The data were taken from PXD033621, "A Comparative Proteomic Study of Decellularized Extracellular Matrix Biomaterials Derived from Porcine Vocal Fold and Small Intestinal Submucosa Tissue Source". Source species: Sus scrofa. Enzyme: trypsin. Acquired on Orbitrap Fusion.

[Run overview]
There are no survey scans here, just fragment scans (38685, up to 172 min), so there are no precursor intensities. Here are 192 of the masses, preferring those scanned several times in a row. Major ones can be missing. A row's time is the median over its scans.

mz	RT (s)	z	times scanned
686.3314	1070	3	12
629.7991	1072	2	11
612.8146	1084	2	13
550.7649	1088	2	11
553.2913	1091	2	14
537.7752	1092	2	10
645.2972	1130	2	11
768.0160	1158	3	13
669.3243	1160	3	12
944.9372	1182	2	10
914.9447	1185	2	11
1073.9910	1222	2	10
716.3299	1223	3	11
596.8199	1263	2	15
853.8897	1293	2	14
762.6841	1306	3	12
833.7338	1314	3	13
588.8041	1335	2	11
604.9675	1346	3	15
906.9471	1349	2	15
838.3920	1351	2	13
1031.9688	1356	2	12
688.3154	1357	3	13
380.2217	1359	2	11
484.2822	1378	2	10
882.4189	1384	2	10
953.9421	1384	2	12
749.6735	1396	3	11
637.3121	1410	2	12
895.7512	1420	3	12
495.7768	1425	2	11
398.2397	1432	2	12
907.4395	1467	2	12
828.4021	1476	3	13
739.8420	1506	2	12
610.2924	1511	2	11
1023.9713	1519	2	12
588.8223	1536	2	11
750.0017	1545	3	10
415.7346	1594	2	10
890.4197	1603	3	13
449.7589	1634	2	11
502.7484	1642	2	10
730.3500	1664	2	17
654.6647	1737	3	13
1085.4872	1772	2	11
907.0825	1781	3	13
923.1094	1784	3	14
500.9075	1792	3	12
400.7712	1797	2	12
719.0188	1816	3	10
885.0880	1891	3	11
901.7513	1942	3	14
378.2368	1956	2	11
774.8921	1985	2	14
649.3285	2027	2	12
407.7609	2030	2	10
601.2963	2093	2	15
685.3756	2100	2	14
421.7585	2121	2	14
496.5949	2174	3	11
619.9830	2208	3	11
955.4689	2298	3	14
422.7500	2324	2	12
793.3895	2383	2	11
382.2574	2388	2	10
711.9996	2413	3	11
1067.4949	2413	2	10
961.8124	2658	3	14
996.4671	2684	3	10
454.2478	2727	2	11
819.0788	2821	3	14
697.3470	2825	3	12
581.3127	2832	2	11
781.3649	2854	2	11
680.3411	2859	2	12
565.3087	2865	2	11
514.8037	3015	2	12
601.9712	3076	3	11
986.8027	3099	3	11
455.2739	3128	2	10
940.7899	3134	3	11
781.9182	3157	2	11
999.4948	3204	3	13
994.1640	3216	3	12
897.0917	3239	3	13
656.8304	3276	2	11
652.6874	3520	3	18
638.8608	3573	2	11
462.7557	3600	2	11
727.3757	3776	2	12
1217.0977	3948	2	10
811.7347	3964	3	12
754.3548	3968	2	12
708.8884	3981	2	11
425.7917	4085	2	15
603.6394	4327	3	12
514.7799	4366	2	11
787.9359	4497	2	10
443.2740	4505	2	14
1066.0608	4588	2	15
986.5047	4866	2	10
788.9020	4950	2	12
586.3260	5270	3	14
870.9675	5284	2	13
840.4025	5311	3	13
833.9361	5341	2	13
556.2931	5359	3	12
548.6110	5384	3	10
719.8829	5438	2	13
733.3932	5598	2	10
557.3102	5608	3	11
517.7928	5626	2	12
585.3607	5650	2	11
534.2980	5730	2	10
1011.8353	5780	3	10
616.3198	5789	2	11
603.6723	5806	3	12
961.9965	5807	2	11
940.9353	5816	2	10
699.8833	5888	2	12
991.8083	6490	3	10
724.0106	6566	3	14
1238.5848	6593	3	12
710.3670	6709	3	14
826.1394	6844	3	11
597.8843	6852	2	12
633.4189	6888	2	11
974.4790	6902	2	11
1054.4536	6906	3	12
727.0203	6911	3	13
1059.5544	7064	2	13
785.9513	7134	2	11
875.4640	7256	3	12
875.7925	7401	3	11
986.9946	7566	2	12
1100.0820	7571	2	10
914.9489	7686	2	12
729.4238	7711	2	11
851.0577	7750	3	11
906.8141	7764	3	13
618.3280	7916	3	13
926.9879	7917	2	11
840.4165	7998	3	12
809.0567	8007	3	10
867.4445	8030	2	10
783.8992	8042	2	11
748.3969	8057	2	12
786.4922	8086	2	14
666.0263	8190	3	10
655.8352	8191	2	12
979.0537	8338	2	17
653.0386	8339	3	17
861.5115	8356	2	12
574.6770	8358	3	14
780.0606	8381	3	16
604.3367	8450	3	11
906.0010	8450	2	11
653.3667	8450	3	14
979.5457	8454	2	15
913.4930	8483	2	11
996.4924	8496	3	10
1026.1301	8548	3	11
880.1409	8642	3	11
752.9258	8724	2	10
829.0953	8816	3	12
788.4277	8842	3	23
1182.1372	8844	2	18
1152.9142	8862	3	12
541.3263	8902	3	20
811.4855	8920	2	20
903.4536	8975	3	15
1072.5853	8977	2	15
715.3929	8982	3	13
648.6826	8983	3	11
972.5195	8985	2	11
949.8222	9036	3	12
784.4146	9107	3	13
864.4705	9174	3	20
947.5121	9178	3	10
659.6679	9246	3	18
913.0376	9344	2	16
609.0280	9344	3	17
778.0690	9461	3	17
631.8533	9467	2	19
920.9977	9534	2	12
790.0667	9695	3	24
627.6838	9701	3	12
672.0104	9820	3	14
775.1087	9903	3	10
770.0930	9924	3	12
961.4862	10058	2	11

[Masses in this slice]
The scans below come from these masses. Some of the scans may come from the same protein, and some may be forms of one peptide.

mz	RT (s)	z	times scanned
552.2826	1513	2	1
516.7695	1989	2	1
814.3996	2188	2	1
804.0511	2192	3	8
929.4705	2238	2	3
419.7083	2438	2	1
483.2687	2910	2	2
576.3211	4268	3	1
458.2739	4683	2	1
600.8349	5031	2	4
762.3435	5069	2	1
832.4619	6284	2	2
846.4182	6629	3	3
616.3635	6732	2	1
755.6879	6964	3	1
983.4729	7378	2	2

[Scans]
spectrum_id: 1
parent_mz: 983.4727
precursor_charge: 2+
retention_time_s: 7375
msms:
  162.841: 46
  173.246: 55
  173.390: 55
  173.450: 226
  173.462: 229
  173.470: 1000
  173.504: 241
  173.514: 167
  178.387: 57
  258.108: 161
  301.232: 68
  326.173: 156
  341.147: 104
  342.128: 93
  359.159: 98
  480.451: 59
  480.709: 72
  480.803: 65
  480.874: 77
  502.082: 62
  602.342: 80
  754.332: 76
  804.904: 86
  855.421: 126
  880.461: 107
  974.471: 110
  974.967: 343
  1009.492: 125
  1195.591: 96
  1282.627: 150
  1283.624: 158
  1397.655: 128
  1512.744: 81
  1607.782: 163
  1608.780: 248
Assignments: 602.342 y4 | 880.461 y6 +FM | 1009.492 y7 +E | 1195.591 y9 +SV | 1282.627 y10 +S | 1397.655 y11 +D | 1607.782 y13 +PL | 258.108 b2 +QE | 359.159 b3 +T | 341.147 b3-H2O | 342.128 b3-NH3 | 754.332 b7-NH3 | 974.471 prec-H2O(2+) | 974.967 prec-NH3(2+) | 326.173 int PLD | 1283.624 y10 M+1 | 1608.780 y13 M+1
Top hit: QETPLDSSVEFMQIWR (high, 99%)
Source protein: Secretagogin (SCGN, Q06A97)

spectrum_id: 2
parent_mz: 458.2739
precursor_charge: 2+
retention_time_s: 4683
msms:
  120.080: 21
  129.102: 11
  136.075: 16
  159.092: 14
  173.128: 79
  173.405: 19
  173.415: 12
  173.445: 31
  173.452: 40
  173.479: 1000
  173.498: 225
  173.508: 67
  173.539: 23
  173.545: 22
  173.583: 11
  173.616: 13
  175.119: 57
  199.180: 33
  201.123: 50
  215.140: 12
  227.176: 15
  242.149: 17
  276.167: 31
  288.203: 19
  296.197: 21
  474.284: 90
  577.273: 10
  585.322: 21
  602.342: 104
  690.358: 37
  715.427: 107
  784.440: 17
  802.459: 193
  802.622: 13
Assignments: 175.119 y1 +R | 288.203 y2 +I | 474.284 y3 +W | 602.342 y4 +Q | 715.427 y5 +L | 802.459 y6 +S | 201.123 b2 +IS | 585.322 y4-NH3 | 784.440 y6-H2O | 296.197 b3-H2O | 173.128 a2 | 159.092 immonium W
Top hit: ISLQWIR (high, 99%)
Source protein: Dipeptidyl peptidase 4 (DPP4, P22411)

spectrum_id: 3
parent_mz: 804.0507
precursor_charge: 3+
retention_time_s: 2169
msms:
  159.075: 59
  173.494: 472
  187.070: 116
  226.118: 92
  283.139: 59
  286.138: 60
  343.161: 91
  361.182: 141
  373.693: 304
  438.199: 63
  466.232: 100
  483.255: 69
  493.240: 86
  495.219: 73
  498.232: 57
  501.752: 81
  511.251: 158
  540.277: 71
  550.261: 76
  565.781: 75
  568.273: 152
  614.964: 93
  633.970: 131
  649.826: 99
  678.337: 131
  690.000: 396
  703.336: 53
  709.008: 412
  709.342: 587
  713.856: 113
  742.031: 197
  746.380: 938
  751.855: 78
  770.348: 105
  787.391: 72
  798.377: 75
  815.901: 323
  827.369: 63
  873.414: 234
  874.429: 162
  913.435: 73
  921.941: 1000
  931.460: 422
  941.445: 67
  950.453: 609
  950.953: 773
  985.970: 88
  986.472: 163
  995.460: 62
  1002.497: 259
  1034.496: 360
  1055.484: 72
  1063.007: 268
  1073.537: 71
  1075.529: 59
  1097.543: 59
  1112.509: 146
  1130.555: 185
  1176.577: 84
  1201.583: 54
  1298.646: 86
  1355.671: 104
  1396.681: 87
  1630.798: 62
Assignments: no ion series assigned
Top hit: no reliable match

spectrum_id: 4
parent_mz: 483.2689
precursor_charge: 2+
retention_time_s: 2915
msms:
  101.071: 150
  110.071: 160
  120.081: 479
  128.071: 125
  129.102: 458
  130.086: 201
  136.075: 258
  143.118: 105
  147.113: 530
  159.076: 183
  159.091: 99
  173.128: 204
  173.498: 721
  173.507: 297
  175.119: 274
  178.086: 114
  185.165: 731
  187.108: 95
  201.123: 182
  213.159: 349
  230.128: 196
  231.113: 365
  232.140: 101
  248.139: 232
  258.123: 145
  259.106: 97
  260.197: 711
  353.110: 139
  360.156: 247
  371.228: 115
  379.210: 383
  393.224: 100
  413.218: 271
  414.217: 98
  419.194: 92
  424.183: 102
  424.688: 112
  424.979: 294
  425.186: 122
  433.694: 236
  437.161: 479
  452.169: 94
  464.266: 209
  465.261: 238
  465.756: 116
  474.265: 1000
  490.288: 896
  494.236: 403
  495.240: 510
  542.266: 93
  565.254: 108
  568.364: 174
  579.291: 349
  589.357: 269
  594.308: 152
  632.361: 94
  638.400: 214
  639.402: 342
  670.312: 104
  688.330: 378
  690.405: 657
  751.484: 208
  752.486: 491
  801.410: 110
Assignments: no ion series assigned
Top hit: unknown

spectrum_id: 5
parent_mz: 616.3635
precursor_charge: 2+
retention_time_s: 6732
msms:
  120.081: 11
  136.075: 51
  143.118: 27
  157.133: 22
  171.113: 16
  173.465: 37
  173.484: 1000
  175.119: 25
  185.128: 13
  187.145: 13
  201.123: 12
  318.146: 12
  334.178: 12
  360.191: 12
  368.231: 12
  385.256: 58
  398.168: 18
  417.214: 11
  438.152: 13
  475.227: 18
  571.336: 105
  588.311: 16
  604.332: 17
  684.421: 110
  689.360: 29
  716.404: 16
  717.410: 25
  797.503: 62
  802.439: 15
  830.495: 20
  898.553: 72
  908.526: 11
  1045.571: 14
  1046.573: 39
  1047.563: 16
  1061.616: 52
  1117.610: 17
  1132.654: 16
Assignments: 175.119 y1 +R | 385.256 y3 +PL | 571.336 y4 +W | 684.421 y5 +L | 797.503 y6 +L | 898.553 y7 +T | 1061.616 y8 +Y | 1132.654 y9 +A | 171.113 b2 +VA | 334.178 b3 +Y | 368.231 y3-NH3 | 417.214 b4-H2O | 143.118 a2 | 136.075 immonium Y
Top hit: VAYTLLWPLR (high, 99%)
Source protein: Tubulin--tyrosine ligase-like protein 12 (A0A480VQ00)

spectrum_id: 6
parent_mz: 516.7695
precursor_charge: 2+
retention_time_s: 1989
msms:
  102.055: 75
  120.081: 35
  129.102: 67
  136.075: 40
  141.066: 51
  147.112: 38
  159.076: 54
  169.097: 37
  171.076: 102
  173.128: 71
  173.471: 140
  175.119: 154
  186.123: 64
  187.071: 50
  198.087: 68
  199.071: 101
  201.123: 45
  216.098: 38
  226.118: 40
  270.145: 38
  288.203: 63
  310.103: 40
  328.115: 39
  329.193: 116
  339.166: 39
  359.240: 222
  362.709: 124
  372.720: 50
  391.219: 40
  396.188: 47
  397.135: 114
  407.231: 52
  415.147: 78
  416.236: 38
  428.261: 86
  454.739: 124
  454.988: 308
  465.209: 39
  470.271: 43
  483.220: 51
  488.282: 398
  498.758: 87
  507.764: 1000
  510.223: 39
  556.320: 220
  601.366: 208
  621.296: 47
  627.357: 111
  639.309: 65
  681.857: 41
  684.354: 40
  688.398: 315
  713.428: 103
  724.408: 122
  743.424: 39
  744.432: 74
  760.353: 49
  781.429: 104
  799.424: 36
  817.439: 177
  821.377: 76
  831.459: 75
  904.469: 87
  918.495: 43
Assignments: 175.119 y1 +R | 288.203 y2 +L | 359.240 y3 +A | 488.282 y4 +E | 601.366 y5 +L | 688.398 y6 +S | 817.439 y7 +E | 904.469 y8 +S | 216.098 b2 +QS | 470.271 y4-H2O | 799.424 y7-H2O | 198.087 b2-H2O | 199.071 b2-NH3 | 328.115 b3-NH3 | 415.147 b4-NH3 | 507.764 prec-H2O(2+) | 173.128 int SL-CO | 201.123 int SL | 102.055 immonium E
Top hit: QSESLEALR (high, 99%)
Source protein: Cytoskeleton-associated protein 4 (A0A480YZR2)

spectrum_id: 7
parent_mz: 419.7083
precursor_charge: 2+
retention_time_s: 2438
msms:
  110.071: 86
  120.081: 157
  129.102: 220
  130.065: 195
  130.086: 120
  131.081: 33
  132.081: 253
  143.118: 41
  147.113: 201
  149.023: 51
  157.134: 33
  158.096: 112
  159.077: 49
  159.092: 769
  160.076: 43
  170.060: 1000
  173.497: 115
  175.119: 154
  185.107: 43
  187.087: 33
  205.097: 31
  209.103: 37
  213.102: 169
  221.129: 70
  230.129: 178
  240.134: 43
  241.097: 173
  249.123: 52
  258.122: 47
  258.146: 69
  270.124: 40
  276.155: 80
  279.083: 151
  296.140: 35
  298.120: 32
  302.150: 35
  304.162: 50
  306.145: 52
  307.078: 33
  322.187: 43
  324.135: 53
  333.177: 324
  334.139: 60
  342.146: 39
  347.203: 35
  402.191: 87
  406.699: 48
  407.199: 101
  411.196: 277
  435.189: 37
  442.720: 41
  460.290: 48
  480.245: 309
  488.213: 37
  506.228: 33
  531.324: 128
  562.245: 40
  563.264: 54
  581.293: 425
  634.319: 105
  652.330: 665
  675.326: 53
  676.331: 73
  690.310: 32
Assignments: 147.113 y1 +K | 276.155 y2 +E | 333.177 y3 +G | 480.245 y4 +F | 581.293 y5 +T | 652.330 y6 +A | 258.122 b2 +WA | 563.264 b5 +TFG | 129.102 y1-H2O | 130.086 y1-NH3 | 258.146 y2-H2O | 634.319 y6-H2O | 230.129 a2 | 411.196 prec-NH3(2+) | 205.097 int FG | 221.129 int TF-CO | 249.123 int TF | 306.145 int TFG | 334.139 int FGE | 435.189 int TFGE | 120.081 immonium F | 159.092 immonium W
Top hit: WATFGEK (high, 99%)
Source protein: Zymogen granule protein 16B (ZG16B, A0A4X1VVM5)

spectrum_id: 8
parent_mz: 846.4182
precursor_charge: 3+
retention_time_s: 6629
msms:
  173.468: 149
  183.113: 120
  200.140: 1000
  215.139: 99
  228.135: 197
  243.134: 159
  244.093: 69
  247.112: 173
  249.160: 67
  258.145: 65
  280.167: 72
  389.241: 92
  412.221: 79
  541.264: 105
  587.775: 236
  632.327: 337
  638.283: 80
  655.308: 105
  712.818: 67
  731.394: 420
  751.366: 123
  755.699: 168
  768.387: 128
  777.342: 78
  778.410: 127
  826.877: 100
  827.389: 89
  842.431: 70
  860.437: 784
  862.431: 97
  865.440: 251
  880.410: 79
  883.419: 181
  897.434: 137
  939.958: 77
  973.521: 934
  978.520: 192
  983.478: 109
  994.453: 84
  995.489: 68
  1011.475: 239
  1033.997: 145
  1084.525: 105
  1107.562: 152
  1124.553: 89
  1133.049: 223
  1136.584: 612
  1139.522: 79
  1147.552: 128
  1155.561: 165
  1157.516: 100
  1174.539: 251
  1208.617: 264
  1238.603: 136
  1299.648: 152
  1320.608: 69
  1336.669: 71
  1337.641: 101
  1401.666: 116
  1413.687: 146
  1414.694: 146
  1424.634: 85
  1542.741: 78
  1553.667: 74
Assignments: 389.241 y3 +LEK | 632.327 y5 +NE | 731.394 y6 +V | 860.437 y7 +E | 973.521 y8 +L | 1136.584 y9 +Y | 1299.648 y10 +Y | 1413.687 y11 +N | 1542.741 y12 +E | 1155.561 y19(2+) | 228.135 b2 +NI | 768.387 b7 | 1124.553 b10 +NLE | 1238.603 b11 +N | 1401.666 b12 +Y | 258.145 y2-H2O | 842.431 y7-H2O | 751.366 b7-NH3 | 200.140 a2 | 244.093 int NE | 412.221 int PTVN | 541.264 int PTVNE | 655.308 int PTVNEN | 1414.694 y11 M+1
Top hit: NIPTVNENLENYYLEVNELEK (high, 99%)
Source protein: Lumican (LUM, A0A8D1H059)
Likely co-fragmented peptide: ELLQTELSGFLDAQK, charge 2, m/z 846.45; its peaks: 243.134 b2 | 778.410 y7 | 865.440 y8 | 978.520 y9 | 1107.562 y10 | 1208.617 y11 | 1336.669 y12

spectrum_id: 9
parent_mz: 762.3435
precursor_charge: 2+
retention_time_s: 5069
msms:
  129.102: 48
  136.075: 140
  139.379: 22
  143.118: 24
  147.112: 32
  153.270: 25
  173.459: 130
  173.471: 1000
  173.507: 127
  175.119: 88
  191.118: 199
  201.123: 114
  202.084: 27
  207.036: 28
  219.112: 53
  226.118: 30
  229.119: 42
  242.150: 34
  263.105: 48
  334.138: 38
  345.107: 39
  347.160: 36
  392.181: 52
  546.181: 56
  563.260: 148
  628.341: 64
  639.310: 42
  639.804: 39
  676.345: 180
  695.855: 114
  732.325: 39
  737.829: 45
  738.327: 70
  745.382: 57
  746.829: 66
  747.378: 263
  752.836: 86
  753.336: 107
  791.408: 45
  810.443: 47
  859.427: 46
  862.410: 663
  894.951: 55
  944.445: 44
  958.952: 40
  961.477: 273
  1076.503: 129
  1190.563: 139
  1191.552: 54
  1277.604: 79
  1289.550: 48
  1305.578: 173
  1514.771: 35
Assignments: 175.119 y1 +R | 563.260 y4 +C(+58.01)NL | 676.345 y5 +L | 747.378 y6 +A | 862.410 y7 +D | 961.477 y8 +V | 1076.503 y9 +D | 1190.563 y10 +N | 1305.578 y11 +D | 219.112 b2 +AF | 334.138 b3 +D | 944.445 y8-NH3 | 546.181 b5-NH3 | 191.118 a2 | 753.336 prec-H2O(2+) | 263.105 int FD | 345.107 int DND
Top hit: AFDNDVDALC(+58.01)NLR (high, 99%)
Source protein: Propionyl-CoA carboxylase beta chain, mitochondrial (PCCB, P79384)

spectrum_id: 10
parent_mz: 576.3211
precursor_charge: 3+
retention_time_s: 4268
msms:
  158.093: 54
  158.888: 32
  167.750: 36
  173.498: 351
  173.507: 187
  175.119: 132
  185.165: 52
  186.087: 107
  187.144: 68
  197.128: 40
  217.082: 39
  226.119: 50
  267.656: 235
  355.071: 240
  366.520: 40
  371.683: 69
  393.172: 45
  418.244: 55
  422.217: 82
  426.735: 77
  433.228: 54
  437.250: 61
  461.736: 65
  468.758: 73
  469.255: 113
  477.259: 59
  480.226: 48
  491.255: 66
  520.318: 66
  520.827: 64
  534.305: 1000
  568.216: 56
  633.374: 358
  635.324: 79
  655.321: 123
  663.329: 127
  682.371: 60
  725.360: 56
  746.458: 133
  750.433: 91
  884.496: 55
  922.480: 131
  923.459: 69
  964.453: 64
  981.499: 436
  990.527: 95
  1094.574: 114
Assignments: 175.119 y1 +R | 437.250 y3 +VY | 534.305 y4 +P | 267.656 y4(2+) | 633.374 y5 +V | 746.458 y6 +I | 990.527 y8 +DE | 186.087 b2 +NA | 426.735 b8(2+) | 981.499 b9 +E | 491.255 b9(2+) | 1094.574 b10 +I | 158.093 a2 | 197.128 int PV
Top hit: NANKPVLDEIVPVYR (high, 99%)
Source protein: Golgi resident protein GCP60 (A0A8D1CQZ1)
Likely co-fragmented peptide: GQHVPGSPFQFTVGPLGEGGAHK, charge 4, m/z 576.79; its peaks: 422.217 b4 | 469.255 y5 | 655.321 y7 | 922.480 y10

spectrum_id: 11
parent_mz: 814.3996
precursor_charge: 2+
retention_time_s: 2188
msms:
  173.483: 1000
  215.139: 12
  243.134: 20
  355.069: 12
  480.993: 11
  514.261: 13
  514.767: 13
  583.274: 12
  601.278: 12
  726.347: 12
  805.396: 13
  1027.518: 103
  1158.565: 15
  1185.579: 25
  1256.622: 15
Assignments: 1027.518 y9 | 514.261 y9(2+) | 1185.579 y11 +GT | 1256.622 y12 +A | 243.134 b2 +LE | 601.278 b6 | 583.274 b6-H2O | 215.139 a2 | 805.396 prec-H2O(2+) | 514.767 y9(2+) M+1
Top hit: LEEAGTPQLQEEAGR (fairly high, 90%)
Source protein: Pentraxin-related protein PTX3 (PTX3, A0A8D0NSX3)

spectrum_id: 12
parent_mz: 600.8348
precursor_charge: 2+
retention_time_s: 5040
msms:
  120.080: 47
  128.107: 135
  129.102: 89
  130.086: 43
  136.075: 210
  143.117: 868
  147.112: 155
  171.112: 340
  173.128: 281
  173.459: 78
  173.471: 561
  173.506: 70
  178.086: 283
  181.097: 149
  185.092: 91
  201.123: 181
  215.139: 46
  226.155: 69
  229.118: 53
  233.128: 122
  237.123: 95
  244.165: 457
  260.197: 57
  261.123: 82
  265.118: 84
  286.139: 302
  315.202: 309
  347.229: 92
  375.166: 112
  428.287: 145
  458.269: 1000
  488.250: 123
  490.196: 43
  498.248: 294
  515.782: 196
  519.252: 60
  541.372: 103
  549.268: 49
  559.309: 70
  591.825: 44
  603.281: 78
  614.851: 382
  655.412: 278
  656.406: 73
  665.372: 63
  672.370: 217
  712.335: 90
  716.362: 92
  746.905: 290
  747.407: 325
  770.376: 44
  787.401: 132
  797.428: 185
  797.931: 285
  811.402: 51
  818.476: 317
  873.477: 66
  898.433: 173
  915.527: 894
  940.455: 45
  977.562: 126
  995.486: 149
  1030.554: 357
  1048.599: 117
Assignments: 147.112 y1 +K | 244.165 y2 +P | 315.202 y3 +A | 428.287 y4 +L | 541.372 y5 +I | 655.412 y6 +N | 818.476 y7 +Y | 915.527 y8 +P | 458.269 y8(2+) | 1030.554 y9 +D | 515.782 y9(2+) | 171.112 b2 +GL | 286.139 b3 +D | 129.102 y1-H2O | 130.086 y1-NH3 | 226.155 y2-H2O | 143.117 a2 | 591.825 prec-H2O(2+) | 201.123 int LD-CO | 229.118 int LD | 233.128 int PY-CO | 261.123 int PY | 375.166 int PYN | 488.250 int PYNI | 490.196 int DPYN | 672.370 int PYNILA | 136.075 immonium Y
Top hit: GLDPYNILAPK (high, 99%)
Source protein: Cytochrome c oxidase subunit 5B, mitochondrial (COX5B, Q5S3G4)

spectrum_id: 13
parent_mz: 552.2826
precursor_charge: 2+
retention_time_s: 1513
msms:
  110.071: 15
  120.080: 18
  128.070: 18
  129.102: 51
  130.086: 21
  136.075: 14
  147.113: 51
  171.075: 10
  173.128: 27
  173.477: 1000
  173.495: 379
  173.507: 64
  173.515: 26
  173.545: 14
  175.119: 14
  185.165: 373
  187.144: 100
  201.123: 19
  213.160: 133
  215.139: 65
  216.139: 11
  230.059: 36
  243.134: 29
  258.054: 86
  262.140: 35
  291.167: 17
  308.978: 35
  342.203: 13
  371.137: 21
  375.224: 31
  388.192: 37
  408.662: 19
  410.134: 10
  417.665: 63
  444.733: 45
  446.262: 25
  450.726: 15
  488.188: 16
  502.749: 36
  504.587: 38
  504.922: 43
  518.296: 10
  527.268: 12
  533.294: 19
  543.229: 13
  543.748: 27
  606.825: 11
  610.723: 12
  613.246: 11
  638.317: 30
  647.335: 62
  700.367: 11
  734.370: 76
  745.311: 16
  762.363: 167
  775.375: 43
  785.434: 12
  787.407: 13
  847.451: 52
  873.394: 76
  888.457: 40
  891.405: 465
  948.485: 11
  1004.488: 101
Assignments: 147.113 y1 +K | 262.140 y2 +D | 375.224 y3 +L | 446.262 y4 +A | 533.294 y5 +S | 647.335 y6 +N | 762.363 y7 +D | 891.405 y8 +E | 1004.488 y9 +L | 502.749 y9(2+) | 213.160 b2 +VL | 342.203 b3 +E | 129.102 y1-H2O | 130.086 y1-NH3 | 873.394 y8-H2O | 185.165 a2
Top hit: VLEDNSALDK (high, 99%)
Source protein: Dipeptidyl peptidase 4 (DPP4, P22411)

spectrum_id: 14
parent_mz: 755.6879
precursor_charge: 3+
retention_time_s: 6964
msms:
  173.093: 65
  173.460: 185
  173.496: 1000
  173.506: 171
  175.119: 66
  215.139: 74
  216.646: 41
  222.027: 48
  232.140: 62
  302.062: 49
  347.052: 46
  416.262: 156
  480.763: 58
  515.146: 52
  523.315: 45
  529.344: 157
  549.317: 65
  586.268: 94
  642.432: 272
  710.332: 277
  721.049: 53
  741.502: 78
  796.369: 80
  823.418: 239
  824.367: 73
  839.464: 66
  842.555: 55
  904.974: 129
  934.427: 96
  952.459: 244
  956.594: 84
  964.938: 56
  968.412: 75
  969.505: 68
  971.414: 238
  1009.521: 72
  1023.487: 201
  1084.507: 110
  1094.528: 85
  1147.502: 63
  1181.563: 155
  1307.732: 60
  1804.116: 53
Assignments: 175.119 y1 +R | 549.317 y4 +NFL | 710.332 y5 +C(+58.01) | 823.418 y6 +L | 952.459 y7 +E | 1023.487 y8 +A | 1094.528 y9 +A | 1181.563 y10 +S | 971.414 b9 | 1084.507 b10 +I | 586.268 b11(2+) +S
Top hit: KYDADSSGFISAAELC(+58.01)NFLR (fairly high, 90%)
Source protein: Secretagogin (SCGN, Q06A97)

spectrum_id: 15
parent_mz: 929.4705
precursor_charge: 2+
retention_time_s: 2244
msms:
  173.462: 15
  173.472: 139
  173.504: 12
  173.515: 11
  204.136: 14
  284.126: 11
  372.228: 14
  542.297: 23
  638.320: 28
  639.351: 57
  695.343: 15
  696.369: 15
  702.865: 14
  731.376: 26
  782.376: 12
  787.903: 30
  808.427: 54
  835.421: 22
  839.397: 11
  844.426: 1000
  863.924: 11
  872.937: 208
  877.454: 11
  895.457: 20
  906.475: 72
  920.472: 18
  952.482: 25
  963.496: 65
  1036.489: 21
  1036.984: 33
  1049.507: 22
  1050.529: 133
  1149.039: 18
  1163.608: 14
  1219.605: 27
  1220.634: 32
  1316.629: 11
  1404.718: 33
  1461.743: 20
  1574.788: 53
Assignments: no ion series assigned
Top hit: unknown

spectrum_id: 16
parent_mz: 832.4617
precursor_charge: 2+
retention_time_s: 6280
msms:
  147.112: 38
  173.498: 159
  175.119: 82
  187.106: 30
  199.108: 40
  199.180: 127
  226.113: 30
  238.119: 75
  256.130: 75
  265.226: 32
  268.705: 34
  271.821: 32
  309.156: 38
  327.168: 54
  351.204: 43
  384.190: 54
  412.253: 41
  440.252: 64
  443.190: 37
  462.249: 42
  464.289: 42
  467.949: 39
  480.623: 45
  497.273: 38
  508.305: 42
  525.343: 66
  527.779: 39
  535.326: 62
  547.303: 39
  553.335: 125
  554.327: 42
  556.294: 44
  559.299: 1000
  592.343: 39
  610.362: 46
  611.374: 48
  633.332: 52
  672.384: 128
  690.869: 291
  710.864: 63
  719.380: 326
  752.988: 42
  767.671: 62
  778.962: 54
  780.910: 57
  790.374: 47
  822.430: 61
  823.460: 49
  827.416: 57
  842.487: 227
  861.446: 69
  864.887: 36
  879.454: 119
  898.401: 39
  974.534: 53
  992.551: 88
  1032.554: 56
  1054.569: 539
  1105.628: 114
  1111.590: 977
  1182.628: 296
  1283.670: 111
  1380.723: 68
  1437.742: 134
Assignments: 175.119 y1 +R | 462.249 y3 +WT | 559.299 y4 +P | 672.384 y5 +I | 842.487 y7 +GL | 1054.569 y9 +PD | 527.779 y9(2+) | 1111.590 y10 +G | 556.294 y10(2+) | 1182.628 y11 +A | 1283.670 y12 +T | 1380.723 y13 +P | 690.869 y13(2+) | 1437.742 y14 +G | 719.380 y14(2+) | 553.335 b6 | 610.362 b7 +G | 822.430 b9 +PD | 879.454 b10 +G | 992.551 b11 +L | 1105.628 b12 +I | 547.303 y10-H2O(2+) | 633.332 y12-H2O(2+) | 710.864 y14-NH3(2+) | 464.289 b5-H2O | 535.326 b6-H2O | 592.343 b7-H2O | 861.446 b10-H2O | 974.534 b11-H2O | 199.180 a2 | 525.343 a6 | 823.460 prec-H2O(2+) | 199.108 int PT | 238.119 int GPT-H2O | 256.130 int GPT | 327.168 int GPTA
Top hit: LLGPTAGPDGLIPWTR (high, 99%)
Source protein: Signal transducer and activator of transcription 1 (STAT1, Q764M5)

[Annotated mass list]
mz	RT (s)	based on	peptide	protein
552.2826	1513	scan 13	VLEDNSALDK	DPP4
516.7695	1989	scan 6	QSESLEALR	Cytoskeleton-associated protein 4 (A0A480YZR2)
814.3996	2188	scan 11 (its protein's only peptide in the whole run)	LEEAGTPQLQEEAGR	PTX3 (rests on one peptide)
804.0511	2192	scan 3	not assigned	-
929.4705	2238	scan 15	not assigned	-
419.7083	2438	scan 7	WATFGEK	ZG16B
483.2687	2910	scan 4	not assigned	-
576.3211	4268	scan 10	NANKPVLDEIVPVYR	Golgi resident protein GCP60 (A0A8D1CQZ1)
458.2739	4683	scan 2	ISLQWIR	DPP4
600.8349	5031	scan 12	GLDPYNILAPK	COX5B
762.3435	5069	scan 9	AFDNDVDALC(+58.01)NLR	PCCB
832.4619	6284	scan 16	LLGPTAGPDGLIPWTR	STAT1
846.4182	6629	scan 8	NIPTVNENLENYYLEVNELEK	LUM
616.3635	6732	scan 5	VAYTLLWPLR	Tubulin--tyrosine ligase-like protein 12 (A0A480VQ00)
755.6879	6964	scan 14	KYDADSSGFISAAELC(+58.01)NFLR	SCGN
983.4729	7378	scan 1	QETPLDSSVEFMQIWR	SCGN

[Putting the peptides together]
- Scans 1 and 14: 2 peptides of Secretagogin (SCGN, Q06A97). These scans cover residues 100-135 of its 276 residues.
- Scans 2 and 13: 2 peptides of Dipeptidyl peptidase 4 (DPP4, P22411). These scans cover residues 311-317 and 493-502 of its 766 residues.